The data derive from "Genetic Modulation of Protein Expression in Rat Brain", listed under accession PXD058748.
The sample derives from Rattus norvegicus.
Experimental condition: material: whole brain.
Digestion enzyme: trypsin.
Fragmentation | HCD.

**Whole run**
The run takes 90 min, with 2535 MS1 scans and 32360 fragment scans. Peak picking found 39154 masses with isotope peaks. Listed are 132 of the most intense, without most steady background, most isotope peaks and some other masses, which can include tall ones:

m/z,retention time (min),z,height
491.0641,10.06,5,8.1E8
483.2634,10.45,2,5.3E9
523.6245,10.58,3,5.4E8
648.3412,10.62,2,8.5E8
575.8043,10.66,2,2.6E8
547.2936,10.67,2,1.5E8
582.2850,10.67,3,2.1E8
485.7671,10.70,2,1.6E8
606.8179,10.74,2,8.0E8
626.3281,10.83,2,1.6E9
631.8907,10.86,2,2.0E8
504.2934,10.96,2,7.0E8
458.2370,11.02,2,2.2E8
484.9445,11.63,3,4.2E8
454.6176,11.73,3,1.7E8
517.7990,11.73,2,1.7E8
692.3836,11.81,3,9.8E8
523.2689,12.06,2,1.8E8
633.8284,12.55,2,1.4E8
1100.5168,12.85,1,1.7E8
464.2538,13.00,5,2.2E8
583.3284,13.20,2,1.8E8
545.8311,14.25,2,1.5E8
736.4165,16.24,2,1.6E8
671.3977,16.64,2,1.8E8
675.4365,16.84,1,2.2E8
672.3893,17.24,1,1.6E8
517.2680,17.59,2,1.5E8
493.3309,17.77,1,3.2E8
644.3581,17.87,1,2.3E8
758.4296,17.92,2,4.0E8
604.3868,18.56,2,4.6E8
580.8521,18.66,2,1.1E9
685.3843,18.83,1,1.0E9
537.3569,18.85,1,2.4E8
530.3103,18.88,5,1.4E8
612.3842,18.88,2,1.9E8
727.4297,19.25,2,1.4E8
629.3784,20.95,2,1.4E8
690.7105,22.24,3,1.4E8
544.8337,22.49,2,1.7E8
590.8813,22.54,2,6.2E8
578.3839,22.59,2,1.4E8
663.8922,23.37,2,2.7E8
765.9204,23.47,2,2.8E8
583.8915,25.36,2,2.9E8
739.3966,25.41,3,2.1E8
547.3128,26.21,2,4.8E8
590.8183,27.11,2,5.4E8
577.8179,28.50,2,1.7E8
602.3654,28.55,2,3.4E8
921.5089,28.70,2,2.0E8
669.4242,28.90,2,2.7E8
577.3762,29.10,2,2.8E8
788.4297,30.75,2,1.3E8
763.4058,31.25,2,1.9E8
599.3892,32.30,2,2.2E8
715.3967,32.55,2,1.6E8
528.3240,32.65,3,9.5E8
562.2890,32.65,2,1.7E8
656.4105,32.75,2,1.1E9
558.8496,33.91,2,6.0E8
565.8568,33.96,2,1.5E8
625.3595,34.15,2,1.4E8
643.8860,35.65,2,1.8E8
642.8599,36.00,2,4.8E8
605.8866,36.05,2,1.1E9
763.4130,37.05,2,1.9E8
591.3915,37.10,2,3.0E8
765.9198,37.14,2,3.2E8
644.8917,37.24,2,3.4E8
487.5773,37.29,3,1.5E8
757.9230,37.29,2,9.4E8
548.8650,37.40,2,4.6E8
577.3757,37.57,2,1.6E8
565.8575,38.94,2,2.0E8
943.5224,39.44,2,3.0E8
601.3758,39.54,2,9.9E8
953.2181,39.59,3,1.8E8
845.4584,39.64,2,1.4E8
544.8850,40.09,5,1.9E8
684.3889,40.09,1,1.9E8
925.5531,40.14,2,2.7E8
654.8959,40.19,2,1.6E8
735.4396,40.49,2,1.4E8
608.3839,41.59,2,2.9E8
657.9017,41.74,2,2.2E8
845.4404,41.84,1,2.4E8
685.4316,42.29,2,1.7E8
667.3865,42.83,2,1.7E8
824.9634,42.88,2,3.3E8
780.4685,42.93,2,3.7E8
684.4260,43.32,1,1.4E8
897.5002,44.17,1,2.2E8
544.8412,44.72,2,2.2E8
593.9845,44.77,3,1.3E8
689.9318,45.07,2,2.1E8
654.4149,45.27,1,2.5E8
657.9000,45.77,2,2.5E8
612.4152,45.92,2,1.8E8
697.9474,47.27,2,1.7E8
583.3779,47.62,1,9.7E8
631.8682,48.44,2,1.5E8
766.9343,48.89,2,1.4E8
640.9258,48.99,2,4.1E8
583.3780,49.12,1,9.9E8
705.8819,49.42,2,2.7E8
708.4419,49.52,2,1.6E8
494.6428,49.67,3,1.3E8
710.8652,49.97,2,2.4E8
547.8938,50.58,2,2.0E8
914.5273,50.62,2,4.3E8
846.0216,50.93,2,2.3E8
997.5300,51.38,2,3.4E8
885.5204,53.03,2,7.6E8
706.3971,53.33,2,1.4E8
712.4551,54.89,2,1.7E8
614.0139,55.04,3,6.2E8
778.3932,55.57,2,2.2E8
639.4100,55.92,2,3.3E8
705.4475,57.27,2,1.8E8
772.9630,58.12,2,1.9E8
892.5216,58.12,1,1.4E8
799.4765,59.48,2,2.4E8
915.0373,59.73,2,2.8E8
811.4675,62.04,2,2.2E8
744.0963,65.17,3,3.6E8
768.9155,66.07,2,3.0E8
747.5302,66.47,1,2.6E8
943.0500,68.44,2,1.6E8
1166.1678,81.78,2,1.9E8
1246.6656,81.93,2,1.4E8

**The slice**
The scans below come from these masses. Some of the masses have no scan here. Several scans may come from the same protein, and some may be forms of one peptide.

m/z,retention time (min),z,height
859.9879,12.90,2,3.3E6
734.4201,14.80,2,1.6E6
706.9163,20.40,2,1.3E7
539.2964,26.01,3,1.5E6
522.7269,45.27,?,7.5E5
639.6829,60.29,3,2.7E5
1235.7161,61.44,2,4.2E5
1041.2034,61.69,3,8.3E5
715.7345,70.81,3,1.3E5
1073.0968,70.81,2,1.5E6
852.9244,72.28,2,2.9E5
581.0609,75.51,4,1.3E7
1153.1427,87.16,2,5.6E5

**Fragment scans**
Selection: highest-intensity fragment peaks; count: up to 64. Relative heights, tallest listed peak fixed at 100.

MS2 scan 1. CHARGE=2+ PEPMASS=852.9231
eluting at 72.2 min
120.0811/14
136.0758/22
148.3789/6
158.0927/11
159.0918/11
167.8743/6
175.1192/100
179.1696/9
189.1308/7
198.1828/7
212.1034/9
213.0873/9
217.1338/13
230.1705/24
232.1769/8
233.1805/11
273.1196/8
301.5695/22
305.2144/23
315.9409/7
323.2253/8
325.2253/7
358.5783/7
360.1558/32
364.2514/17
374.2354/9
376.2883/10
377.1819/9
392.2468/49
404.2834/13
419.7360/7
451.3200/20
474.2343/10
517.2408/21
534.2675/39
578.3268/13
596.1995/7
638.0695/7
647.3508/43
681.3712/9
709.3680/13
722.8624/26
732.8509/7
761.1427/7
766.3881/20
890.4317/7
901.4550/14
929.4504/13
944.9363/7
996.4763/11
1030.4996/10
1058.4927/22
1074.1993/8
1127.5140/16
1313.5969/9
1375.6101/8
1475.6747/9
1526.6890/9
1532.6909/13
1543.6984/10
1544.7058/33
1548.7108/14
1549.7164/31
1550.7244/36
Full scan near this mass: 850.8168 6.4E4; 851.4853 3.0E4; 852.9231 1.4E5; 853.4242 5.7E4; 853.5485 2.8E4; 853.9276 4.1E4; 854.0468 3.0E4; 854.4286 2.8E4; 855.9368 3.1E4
Peptide: (+304.21)-SWMGYELPFDR, 99%
Source protein: Holocytochrome c-type synthase (Hccs, D3ZL85)
Annotation:
ion	m/z
Imm-F	120.0811
Imm-Y	136.0758
y1-17	158.0927
Imm-W	159.0918
y1	175.1192
y2-17	273.1196
intact tag	305.2144
int PFD	360.1558
a1	364.2514
b1	392.2468
y4-17	517.2408
y4	534.2675
b2	578.3268
y5	647.3508
a3	681.3712
b3	709.3680
b4	766.3881
a5	901.4550
b5	929.4504
y8	996.4763
a6	1030.4996
b6	1058.4927
y9	1127.5140
y10	1313.5969

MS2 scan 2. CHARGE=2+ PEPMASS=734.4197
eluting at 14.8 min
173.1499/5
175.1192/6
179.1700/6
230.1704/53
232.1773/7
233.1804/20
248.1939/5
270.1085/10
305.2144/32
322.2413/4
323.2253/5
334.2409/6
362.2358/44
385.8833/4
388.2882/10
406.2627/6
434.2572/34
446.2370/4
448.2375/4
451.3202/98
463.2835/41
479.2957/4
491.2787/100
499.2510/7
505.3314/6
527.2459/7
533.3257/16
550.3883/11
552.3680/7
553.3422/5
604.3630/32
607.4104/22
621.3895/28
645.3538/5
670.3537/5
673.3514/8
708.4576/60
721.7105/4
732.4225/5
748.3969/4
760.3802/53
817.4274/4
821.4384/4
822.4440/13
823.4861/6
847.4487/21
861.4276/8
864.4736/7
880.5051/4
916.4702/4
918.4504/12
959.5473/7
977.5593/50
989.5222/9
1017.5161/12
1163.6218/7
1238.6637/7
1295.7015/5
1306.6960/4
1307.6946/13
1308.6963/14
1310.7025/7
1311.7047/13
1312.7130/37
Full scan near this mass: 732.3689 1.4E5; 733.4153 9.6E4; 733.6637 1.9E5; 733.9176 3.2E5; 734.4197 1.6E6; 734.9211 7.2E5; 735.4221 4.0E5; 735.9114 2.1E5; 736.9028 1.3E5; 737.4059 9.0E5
Peptide: (+304.21)-GEPGDTGVK(+304.21), 99%
Source protein: Collagen alpha-1(I) chain (Col1a1, P02454)
Annotation:
ion	m/z
int PGD	270.1085
intact tag	305.2144
a1	334.2409
b1	362.2358
y1	451.3202
a2	463.2835
b2	491.2787
int PGDTGV	527.2459
y2	550.3883
y3	607.4104
b4	645.3538
y4	708.4576
b5	760.3802
y5	823.4861
b6	861.4276
y6	880.5051
b7	918.4504
y7-18	959.5473
y7	977.5593
a8	989.5222
b8	1017.5161

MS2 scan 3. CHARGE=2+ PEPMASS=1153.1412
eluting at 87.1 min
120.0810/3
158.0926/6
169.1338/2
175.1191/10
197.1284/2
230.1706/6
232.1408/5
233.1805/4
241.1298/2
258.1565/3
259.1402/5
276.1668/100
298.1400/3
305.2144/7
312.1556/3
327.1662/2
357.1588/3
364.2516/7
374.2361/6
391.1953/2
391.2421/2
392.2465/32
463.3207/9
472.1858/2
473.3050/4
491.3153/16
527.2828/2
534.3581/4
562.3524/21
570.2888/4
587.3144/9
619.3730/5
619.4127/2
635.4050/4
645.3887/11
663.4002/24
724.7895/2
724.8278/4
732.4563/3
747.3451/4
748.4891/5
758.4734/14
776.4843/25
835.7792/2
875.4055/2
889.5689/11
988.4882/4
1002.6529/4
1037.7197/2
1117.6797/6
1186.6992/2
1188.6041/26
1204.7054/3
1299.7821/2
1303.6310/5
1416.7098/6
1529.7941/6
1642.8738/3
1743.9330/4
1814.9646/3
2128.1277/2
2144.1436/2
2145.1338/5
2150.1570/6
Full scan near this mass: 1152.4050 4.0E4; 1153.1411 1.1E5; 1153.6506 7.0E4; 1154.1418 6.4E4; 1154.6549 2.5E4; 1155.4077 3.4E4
Peptide: (+304.21)-SVATLILDSLLQC(+57.02)PVDTR, 99%
Source protein: Actin related protein 10 (Actr10, A0A8I6A8R4)
Annotation:
ion	m/z
y1-17	158.0926
int PV-28	169.1338
y1	175.1191
int PV	197.1284
y2-18	258.1565
y2-17	259.1402
y2	276.1668
intact tag	305.2144
int PVD	312.1556
int C(+57.02)PV	357.1588
a1	364.2516
y3	391.1953
b1	392.2465
a2	463.3207
int C(+57.02)PVD	472.1858
b2-18	473.3050
b2	491.3153
a3	534.3581
b3	562.3524
y5-17	570.2888
y5	587.3144
a4	635.4050
b4-18	645.3887
b4	663.4002
y6	747.3451
a5	748.4891
b5-18	758.4734
b5	776.4843
y7	875.4055
b6	889.5689
y8	988.4882
b7	1002.6529
b8	1117.6797
b9-18	1186.6992
y10	1188.6041
b9	1204.7054
b10-18	1299.7821
y11	1303.6310
y12	1416.7098
y13	1529.7941
y14	1642.8738
y15	1743.9330
y16	1814.9646

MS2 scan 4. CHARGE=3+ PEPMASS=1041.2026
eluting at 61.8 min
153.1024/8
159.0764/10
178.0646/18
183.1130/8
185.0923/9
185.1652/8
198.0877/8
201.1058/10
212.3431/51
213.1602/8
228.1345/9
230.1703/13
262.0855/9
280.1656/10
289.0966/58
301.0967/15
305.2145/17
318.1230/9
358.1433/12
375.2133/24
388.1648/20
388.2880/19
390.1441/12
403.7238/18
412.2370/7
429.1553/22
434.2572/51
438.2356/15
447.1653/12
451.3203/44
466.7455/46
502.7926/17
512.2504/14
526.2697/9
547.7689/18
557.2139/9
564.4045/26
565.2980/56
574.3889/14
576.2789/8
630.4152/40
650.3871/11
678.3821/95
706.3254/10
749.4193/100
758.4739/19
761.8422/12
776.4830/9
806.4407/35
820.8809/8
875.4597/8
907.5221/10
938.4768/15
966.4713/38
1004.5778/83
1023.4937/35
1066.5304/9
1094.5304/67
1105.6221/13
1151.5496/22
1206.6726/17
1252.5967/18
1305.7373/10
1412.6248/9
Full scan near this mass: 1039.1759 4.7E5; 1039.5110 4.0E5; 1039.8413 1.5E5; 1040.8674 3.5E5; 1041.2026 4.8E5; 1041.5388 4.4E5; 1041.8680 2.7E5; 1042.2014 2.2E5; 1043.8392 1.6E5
Peptide: (+304.21)-EMLAGC(+57.02)GAGTC(+57.02)QVIVTTPM(+15.99)EMLK(+304.21), 45% / (+304.21)-EMLAGC(+57.02)GAGTC(+57.02)QVIVTTPMEM(+15.99)LK(+304.21), 40%
Source protein: Mitochondrial glutamate carrier 1 (Slc25a22, A0A0G2K5L2)
Annotation (first sequence):
ion	m/z
int GT	159.0764
int VI-28	185.1652
int VI	213.1602
int QV	228.1345
int TC(+57.02)	262.0855
int C(+57.02)Q	289.0966
intact tag	305.2145
int C(+57.02)QV	388.1648
int TC(+57.02)Q	390.1441
b1	434.2572
int GTC(+57.02)Q	447.1653
y1	451.3203
y2	564.4045
b2	565.2980
a3	650.3871
b3	678.3821
b4	749.4193
b5	806.4407
y5-64	907.5221
a6	938.4768
b6	966.4713
y6-64	1004.5778
b7	1023.4937
a8	1066.5304
b8	1094.5304
y7-64	1105.6221
b9	1151.5496
y8-64	1206.6726
b10	1252.5967
y9-64	1305.7373
b11	1412.6248

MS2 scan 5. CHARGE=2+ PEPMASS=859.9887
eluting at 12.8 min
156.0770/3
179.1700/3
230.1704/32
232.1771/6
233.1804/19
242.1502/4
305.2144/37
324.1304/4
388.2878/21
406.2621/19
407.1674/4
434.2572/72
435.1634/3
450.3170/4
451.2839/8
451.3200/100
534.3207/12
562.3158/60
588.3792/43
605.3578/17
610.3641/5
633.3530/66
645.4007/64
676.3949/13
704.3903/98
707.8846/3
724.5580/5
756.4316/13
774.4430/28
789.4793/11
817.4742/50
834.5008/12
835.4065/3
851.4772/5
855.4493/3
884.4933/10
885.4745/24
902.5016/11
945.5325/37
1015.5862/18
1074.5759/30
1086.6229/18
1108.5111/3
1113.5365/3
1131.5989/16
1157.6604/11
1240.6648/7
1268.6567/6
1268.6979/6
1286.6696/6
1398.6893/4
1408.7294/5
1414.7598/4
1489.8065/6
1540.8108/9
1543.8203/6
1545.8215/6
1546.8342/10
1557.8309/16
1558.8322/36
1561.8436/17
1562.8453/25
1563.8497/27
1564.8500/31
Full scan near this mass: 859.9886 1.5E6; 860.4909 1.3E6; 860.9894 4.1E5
Peptide: (+304.21)-EQAALQEGHK(+304.21), 99%
Source protein: Large neutral amino acids transporter small subunit 4 (Slc43a2, A0A8I6AUR9)
Annotation:
ion	m/z
int LQ	242.1502
intact tag	305.2144
int EGH	324.1304
a1	406.2621
b1	434.2572
y1	451.3200
a2	534.3207
b2	562.3158
y2	588.3792
a3	605.3578
b3	633.3530
y3	645.4007
a4	676.3949
b4	704.3903
y4-18	756.4316
y4	774.4430
a5	789.4793
b5	817.4742
p-17^2+	851.4772
y5-18	884.4933
y5-17	885.4745
y5	902.5016
b6	945.5325
y6	1015.5862
b7	1074.5759
y7	1086.6229
b8	1131.5989
y8	1157.6604
a9	1240.6648
b9	1268.6567
y9-17	1268.6979

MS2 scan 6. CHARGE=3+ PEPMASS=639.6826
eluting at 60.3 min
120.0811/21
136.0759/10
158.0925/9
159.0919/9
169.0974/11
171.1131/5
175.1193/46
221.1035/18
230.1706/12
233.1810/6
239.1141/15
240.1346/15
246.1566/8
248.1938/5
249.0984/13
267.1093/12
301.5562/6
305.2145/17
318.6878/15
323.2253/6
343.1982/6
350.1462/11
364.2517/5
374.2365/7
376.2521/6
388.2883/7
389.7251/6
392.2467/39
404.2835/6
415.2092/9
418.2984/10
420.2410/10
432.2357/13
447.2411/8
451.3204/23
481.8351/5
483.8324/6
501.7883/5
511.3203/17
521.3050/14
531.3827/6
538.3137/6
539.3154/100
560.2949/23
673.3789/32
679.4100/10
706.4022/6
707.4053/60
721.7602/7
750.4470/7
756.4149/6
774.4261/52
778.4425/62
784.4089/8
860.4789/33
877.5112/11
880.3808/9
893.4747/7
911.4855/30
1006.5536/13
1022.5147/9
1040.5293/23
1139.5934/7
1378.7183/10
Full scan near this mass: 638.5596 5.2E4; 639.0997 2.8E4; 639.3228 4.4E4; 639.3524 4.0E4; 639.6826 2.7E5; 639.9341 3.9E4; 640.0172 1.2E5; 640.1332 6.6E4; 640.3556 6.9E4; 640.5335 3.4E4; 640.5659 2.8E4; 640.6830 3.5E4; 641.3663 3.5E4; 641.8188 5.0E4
Peptide: (+304.21)-SFPAAVEHTIQWAR, 99%
Source protein: Ubiquitin-like modifier activating enzyme 6 (Uba6, A0ABK0LTY5)
Annotation:
ion	m/z
Imm-F	120.0811
y1-17	158.0925
Imm-W	159.0919
int PA	169.0974
int AV	171.1131
y1	175.1193
int HT-18	221.1035
int HT	239.1141
int PAA	240.1346
y2	246.1566
int EH-18	249.0984
int EH	267.1093
intact tag	305.2145
int TIQ	343.1982
a1	364.2517
b1	392.2467
y3-17	415.2092
y3	432.2357
y7-18^2+	447.2411
a2	511.3203
b2-18	521.3050
b2	539.3154
y4	560.2949
y5	673.3789
a4	679.4100
b4	707.4053
a5	750.4470
y6-18	756.4149
y6	774.4261
b5	778.4425
b6	877.5112
y7-18	893.4747
y7	911.4855
b7	1006.5536
y8-18	1022.5147
y8	1040.5293
y9	1139.5934
y12	1378.7183

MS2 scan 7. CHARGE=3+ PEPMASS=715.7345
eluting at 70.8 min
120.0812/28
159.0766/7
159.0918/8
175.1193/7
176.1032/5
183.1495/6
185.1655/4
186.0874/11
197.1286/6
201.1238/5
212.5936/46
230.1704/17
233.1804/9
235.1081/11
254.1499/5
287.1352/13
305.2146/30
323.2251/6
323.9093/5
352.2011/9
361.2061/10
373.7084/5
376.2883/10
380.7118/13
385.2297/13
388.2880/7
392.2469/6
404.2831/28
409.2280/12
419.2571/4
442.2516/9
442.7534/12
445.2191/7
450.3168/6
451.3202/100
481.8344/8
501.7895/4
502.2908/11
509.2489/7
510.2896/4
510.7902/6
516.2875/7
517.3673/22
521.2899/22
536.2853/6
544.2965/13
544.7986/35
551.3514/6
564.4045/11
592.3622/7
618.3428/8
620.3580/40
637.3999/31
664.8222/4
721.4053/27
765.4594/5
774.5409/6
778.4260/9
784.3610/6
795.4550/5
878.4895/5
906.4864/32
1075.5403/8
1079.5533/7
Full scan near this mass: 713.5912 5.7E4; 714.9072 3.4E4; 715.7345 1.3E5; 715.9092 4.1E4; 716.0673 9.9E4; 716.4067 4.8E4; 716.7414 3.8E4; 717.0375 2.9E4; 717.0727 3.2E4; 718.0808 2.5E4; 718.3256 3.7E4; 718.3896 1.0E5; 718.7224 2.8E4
Peptide: (+304.21)-SEVTGQLVDFQWK(+304.21), 99%
Source protein: COMM domain-containing protein 6 (Commd6, D4A8E7)
Annotation:
ion	m/z
Imm-F	120.0812
Imm-W	159.0918
int TGQ	287.1352
intact tag	305.2146
b1	392.2469
y1	451.3202
b2	521.2899
a3	592.3622
b3	620.3580
y2	637.3999
b4	721.4053
y3	765.4594
b5	778.4260
a6	878.4895
b6	906.4864

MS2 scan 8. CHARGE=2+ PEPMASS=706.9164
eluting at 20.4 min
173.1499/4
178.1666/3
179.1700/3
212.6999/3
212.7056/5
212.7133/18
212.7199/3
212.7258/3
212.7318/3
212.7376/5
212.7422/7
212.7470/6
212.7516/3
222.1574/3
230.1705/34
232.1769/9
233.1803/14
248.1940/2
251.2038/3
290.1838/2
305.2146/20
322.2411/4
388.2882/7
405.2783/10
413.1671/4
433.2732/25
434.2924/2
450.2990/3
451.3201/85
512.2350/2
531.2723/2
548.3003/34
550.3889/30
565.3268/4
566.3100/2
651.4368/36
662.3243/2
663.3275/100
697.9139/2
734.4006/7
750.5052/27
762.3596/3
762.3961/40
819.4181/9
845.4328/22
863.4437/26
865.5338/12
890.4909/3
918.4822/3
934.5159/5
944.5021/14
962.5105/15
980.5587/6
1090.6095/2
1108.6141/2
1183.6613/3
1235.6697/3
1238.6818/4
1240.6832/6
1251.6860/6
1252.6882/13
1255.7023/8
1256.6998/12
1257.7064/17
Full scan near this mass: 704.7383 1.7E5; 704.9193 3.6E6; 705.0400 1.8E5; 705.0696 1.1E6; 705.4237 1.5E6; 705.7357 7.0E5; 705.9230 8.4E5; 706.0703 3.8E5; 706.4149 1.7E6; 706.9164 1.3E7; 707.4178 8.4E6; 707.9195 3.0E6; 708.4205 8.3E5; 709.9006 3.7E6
Peptide: (+304.21)-QDDVTVK(+304.21), 99%
Source protein: Monocarboxylate transporter 2 (Slc16a7, Q63344)
Annotation:
ion	m/z
intact tag	305.2146
a1	405.2783
b1	433.2732
y1-17	434.2924
y1	451.3201
b2-17	531.2723
b2	548.3003
y2	550.3889
y3	651.4368
b3	663.3275
p-18^2+	697.9139
a4	734.4006
y4	750.5052
b4	762.3961
b5-18	845.4328
b5	863.4437
y5	865.5338
a6	934.5159
b6-18	944.5021
b6	962.5105
y6	980.5587

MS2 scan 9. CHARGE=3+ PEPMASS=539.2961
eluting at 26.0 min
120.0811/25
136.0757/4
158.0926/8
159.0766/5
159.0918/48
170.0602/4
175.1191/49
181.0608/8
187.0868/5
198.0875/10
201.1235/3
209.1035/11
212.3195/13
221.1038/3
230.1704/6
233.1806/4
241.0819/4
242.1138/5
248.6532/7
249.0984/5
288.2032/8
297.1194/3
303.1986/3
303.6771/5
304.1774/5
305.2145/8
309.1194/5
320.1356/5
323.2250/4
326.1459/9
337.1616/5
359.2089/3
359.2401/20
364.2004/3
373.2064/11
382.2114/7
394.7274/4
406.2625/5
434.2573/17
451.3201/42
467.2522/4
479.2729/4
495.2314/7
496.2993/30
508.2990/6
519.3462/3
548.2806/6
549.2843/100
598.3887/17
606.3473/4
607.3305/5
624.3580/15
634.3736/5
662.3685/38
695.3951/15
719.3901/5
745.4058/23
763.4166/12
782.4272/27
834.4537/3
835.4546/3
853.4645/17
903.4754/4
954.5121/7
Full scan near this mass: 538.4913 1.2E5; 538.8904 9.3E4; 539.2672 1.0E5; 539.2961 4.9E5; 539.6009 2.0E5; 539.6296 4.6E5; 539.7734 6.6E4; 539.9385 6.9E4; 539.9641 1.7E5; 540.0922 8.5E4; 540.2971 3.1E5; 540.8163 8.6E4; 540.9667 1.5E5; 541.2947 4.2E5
Peptide: (+304.21)-EDLTASAQHALR, 99%
Source protein: Zinc finger RNA binding protein 2 (Zfr2, A0A8I5Y1D0)
Annotation:
ion	m/z
y1-17	158.0926
int AS	159.0766
y1	175.1191
int HA	209.1035
y4^2+	248.6532
y2	288.2032
intact tag	305.2145
int AQH	337.1616
y3	359.2401
int LTAS	373.2064
a1	406.2625
b1	434.2573
y4-17	479.2729
y4	496.2993
b2	549.2843
y5-17	607.3305
y5	624.3580
a3	634.3736
b3	662.3685
y6	695.3951
b4-18	745.4058
b4	763.4166
y7	782.4272
b5	834.4537
y8-18	835.4546
y8	853.4645
b6-18	903.4754
y9	954.5121

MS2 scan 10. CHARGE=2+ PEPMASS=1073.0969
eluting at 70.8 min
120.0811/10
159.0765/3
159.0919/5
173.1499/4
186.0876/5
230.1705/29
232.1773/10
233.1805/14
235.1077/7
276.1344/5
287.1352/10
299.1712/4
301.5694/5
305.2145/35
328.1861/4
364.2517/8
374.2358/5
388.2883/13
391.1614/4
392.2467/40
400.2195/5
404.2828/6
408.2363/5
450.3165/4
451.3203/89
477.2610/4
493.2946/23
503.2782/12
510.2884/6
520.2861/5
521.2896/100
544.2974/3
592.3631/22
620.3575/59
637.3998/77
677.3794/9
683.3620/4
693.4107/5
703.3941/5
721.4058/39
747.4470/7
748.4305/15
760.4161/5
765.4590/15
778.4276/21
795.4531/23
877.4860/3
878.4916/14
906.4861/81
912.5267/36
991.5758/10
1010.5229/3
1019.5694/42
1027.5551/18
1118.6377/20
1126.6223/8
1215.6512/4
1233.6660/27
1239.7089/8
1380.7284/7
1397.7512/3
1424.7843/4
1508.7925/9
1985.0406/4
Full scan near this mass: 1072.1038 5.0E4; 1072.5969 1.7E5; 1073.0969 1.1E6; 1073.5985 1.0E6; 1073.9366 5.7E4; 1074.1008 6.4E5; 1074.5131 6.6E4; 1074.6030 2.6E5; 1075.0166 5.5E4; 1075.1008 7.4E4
Same neutral mass as scan 7, in a different charge state and at about the same time. Shared peaks include scan 7's b2, b3, b4, b5, b6, y1, y2 and y3.
Peptide: (+304.21)-SEVTGQLVDFQWK(+304.21), 99%
Source protein: COMM domain-containing protein 6 (Commd6, D4A8E7)
Annotation:
ion	m/z
Imm-F	120.0811
int TG	159.0765
Imm-W	159.0919
int GQ	186.0876
int FQ	276.1344
int TGQ	287.1352
int GQL	299.1712
intact tag	305.2145
int LVD	328.1861
a1	364.2517
int DFQ	391.1614
b1	392.2467
int TGQL	400.2195
y1	451.3203
a2	493.2946
b2-18	503.2782
b2	521.2896
a3	592.3631
b3	620.3575
y2	637.3998
a4	693.4107
b4-18	703.3941
b4	721.4058
y3-18	747.4470
y3-17	748.4305
b5-18	760.4161
y3	765.4590
b5	778.4276
a6	878.4916
b6	906.4861
y4	912.5267
a7	991.5758
y5-17	1010.5229
b7	1019.5694
y5	1027.5551
b8	1118.6377
y6	1126.6223
b9-18	1215.6512
b9	1233.6660
y7	1239.7089
b10	1380.7284
y9	1424.7843
b11	1508.7925

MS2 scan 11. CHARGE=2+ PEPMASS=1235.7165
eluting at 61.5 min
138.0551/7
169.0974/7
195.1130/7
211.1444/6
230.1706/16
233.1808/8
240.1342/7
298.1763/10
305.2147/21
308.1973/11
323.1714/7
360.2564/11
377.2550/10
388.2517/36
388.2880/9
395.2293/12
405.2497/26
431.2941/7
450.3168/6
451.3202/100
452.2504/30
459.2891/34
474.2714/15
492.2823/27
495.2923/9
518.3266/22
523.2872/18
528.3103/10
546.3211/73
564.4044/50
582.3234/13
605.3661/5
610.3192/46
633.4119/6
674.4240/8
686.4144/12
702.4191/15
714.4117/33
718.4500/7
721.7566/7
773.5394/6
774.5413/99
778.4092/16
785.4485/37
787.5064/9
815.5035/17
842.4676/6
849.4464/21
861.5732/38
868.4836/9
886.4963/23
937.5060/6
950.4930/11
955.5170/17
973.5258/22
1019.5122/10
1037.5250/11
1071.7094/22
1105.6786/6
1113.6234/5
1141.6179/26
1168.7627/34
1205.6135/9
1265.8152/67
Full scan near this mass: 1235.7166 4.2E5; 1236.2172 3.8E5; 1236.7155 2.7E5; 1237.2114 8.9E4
Peptide: (+304.21)-M(+15.99)ASPAATSPAPPPISPIIK(+304.21), 99%
Source protein: Cdc42 effector protein 1 (Cdc42ep1, A1A5P0)
Annotation:
ion	m/z
int PA	169.0974
int PP	195.1130
int PI	211.1444
int PAA	240.1342
int PIS	298.1763
intact tag	305.2147
int PPI	308.1973
int PPIS	395.2293
int PPPI	405.2497
y1	451.3202
b1	452.2504
b2-64	459.2891
int PPPIS	492.2823
a2	495.2923
b2	523.2872
b3-64	546.3211
y2	564.4044
a3	582.3234
int PPISPI	605.3661
b3	610.3192
y9^2+	633.4119
b5-64	714.4117
y4	774.5413
b5	778.4092
b6-64	785.4485
b6	849.4464
y5	861.5732
b7-64	886.4963
b7	950.4930
b8-64	973.5258
b8-18	1019.5122
b8	1037.5250
y7	1071.7094
b10-64	1141.6179
y8	1168.7627
b10	1205.6135
y9	1265.8152

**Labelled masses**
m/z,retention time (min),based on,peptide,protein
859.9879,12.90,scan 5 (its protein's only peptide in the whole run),(+304.21)-EQAALQEGHK(+304.21),Slc43a2 (rests on one peptide)
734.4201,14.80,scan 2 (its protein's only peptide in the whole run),(+304.21)-GEPGDTGVK(+304.21),Col1a1 (rests on one peptide)
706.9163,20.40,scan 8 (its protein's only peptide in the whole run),(+304.21)-QDDVTVK(+304.21),Slc16a7 (rests on one peptide)
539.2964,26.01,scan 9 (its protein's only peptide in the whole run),(+304.21)-EDLTASAQHALR,Zfr2 (rests on one peptide)
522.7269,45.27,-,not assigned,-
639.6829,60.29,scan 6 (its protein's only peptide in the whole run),(+304.21)-SFPAAVEHTIQWAR,Uba6 (rests on one peptide)
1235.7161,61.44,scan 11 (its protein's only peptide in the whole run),(+304.21)-M(+15.99)ASPAATSPAPPPISPIIK(+304.21),Cdc42ep1 (rests on one peptide)
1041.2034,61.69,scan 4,(+304.21)-EMLAGC(+57.02)GAGTC(+57.02)QVIVTTPM(+15.99)EMLK(+304.21) (site uncertain),Slc25a22
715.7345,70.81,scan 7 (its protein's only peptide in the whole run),(+304.21)-SEVTGQLVDFQWK(+304.21),Commd6 (rests on one peptide)
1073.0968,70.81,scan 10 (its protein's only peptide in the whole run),(+304.21)-SEVTGQLVDFQWK(+304.21),Commd6 (rests on one peptide)
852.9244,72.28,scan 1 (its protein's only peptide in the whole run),(+304.21)-SWMGYELPFDR,Hccs (rests on one peptide)
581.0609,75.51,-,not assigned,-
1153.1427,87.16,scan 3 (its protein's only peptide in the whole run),(+304.21)-SVATLILDSLLQC(+57.02)PVDTR,Actr10 (rests on one peptide)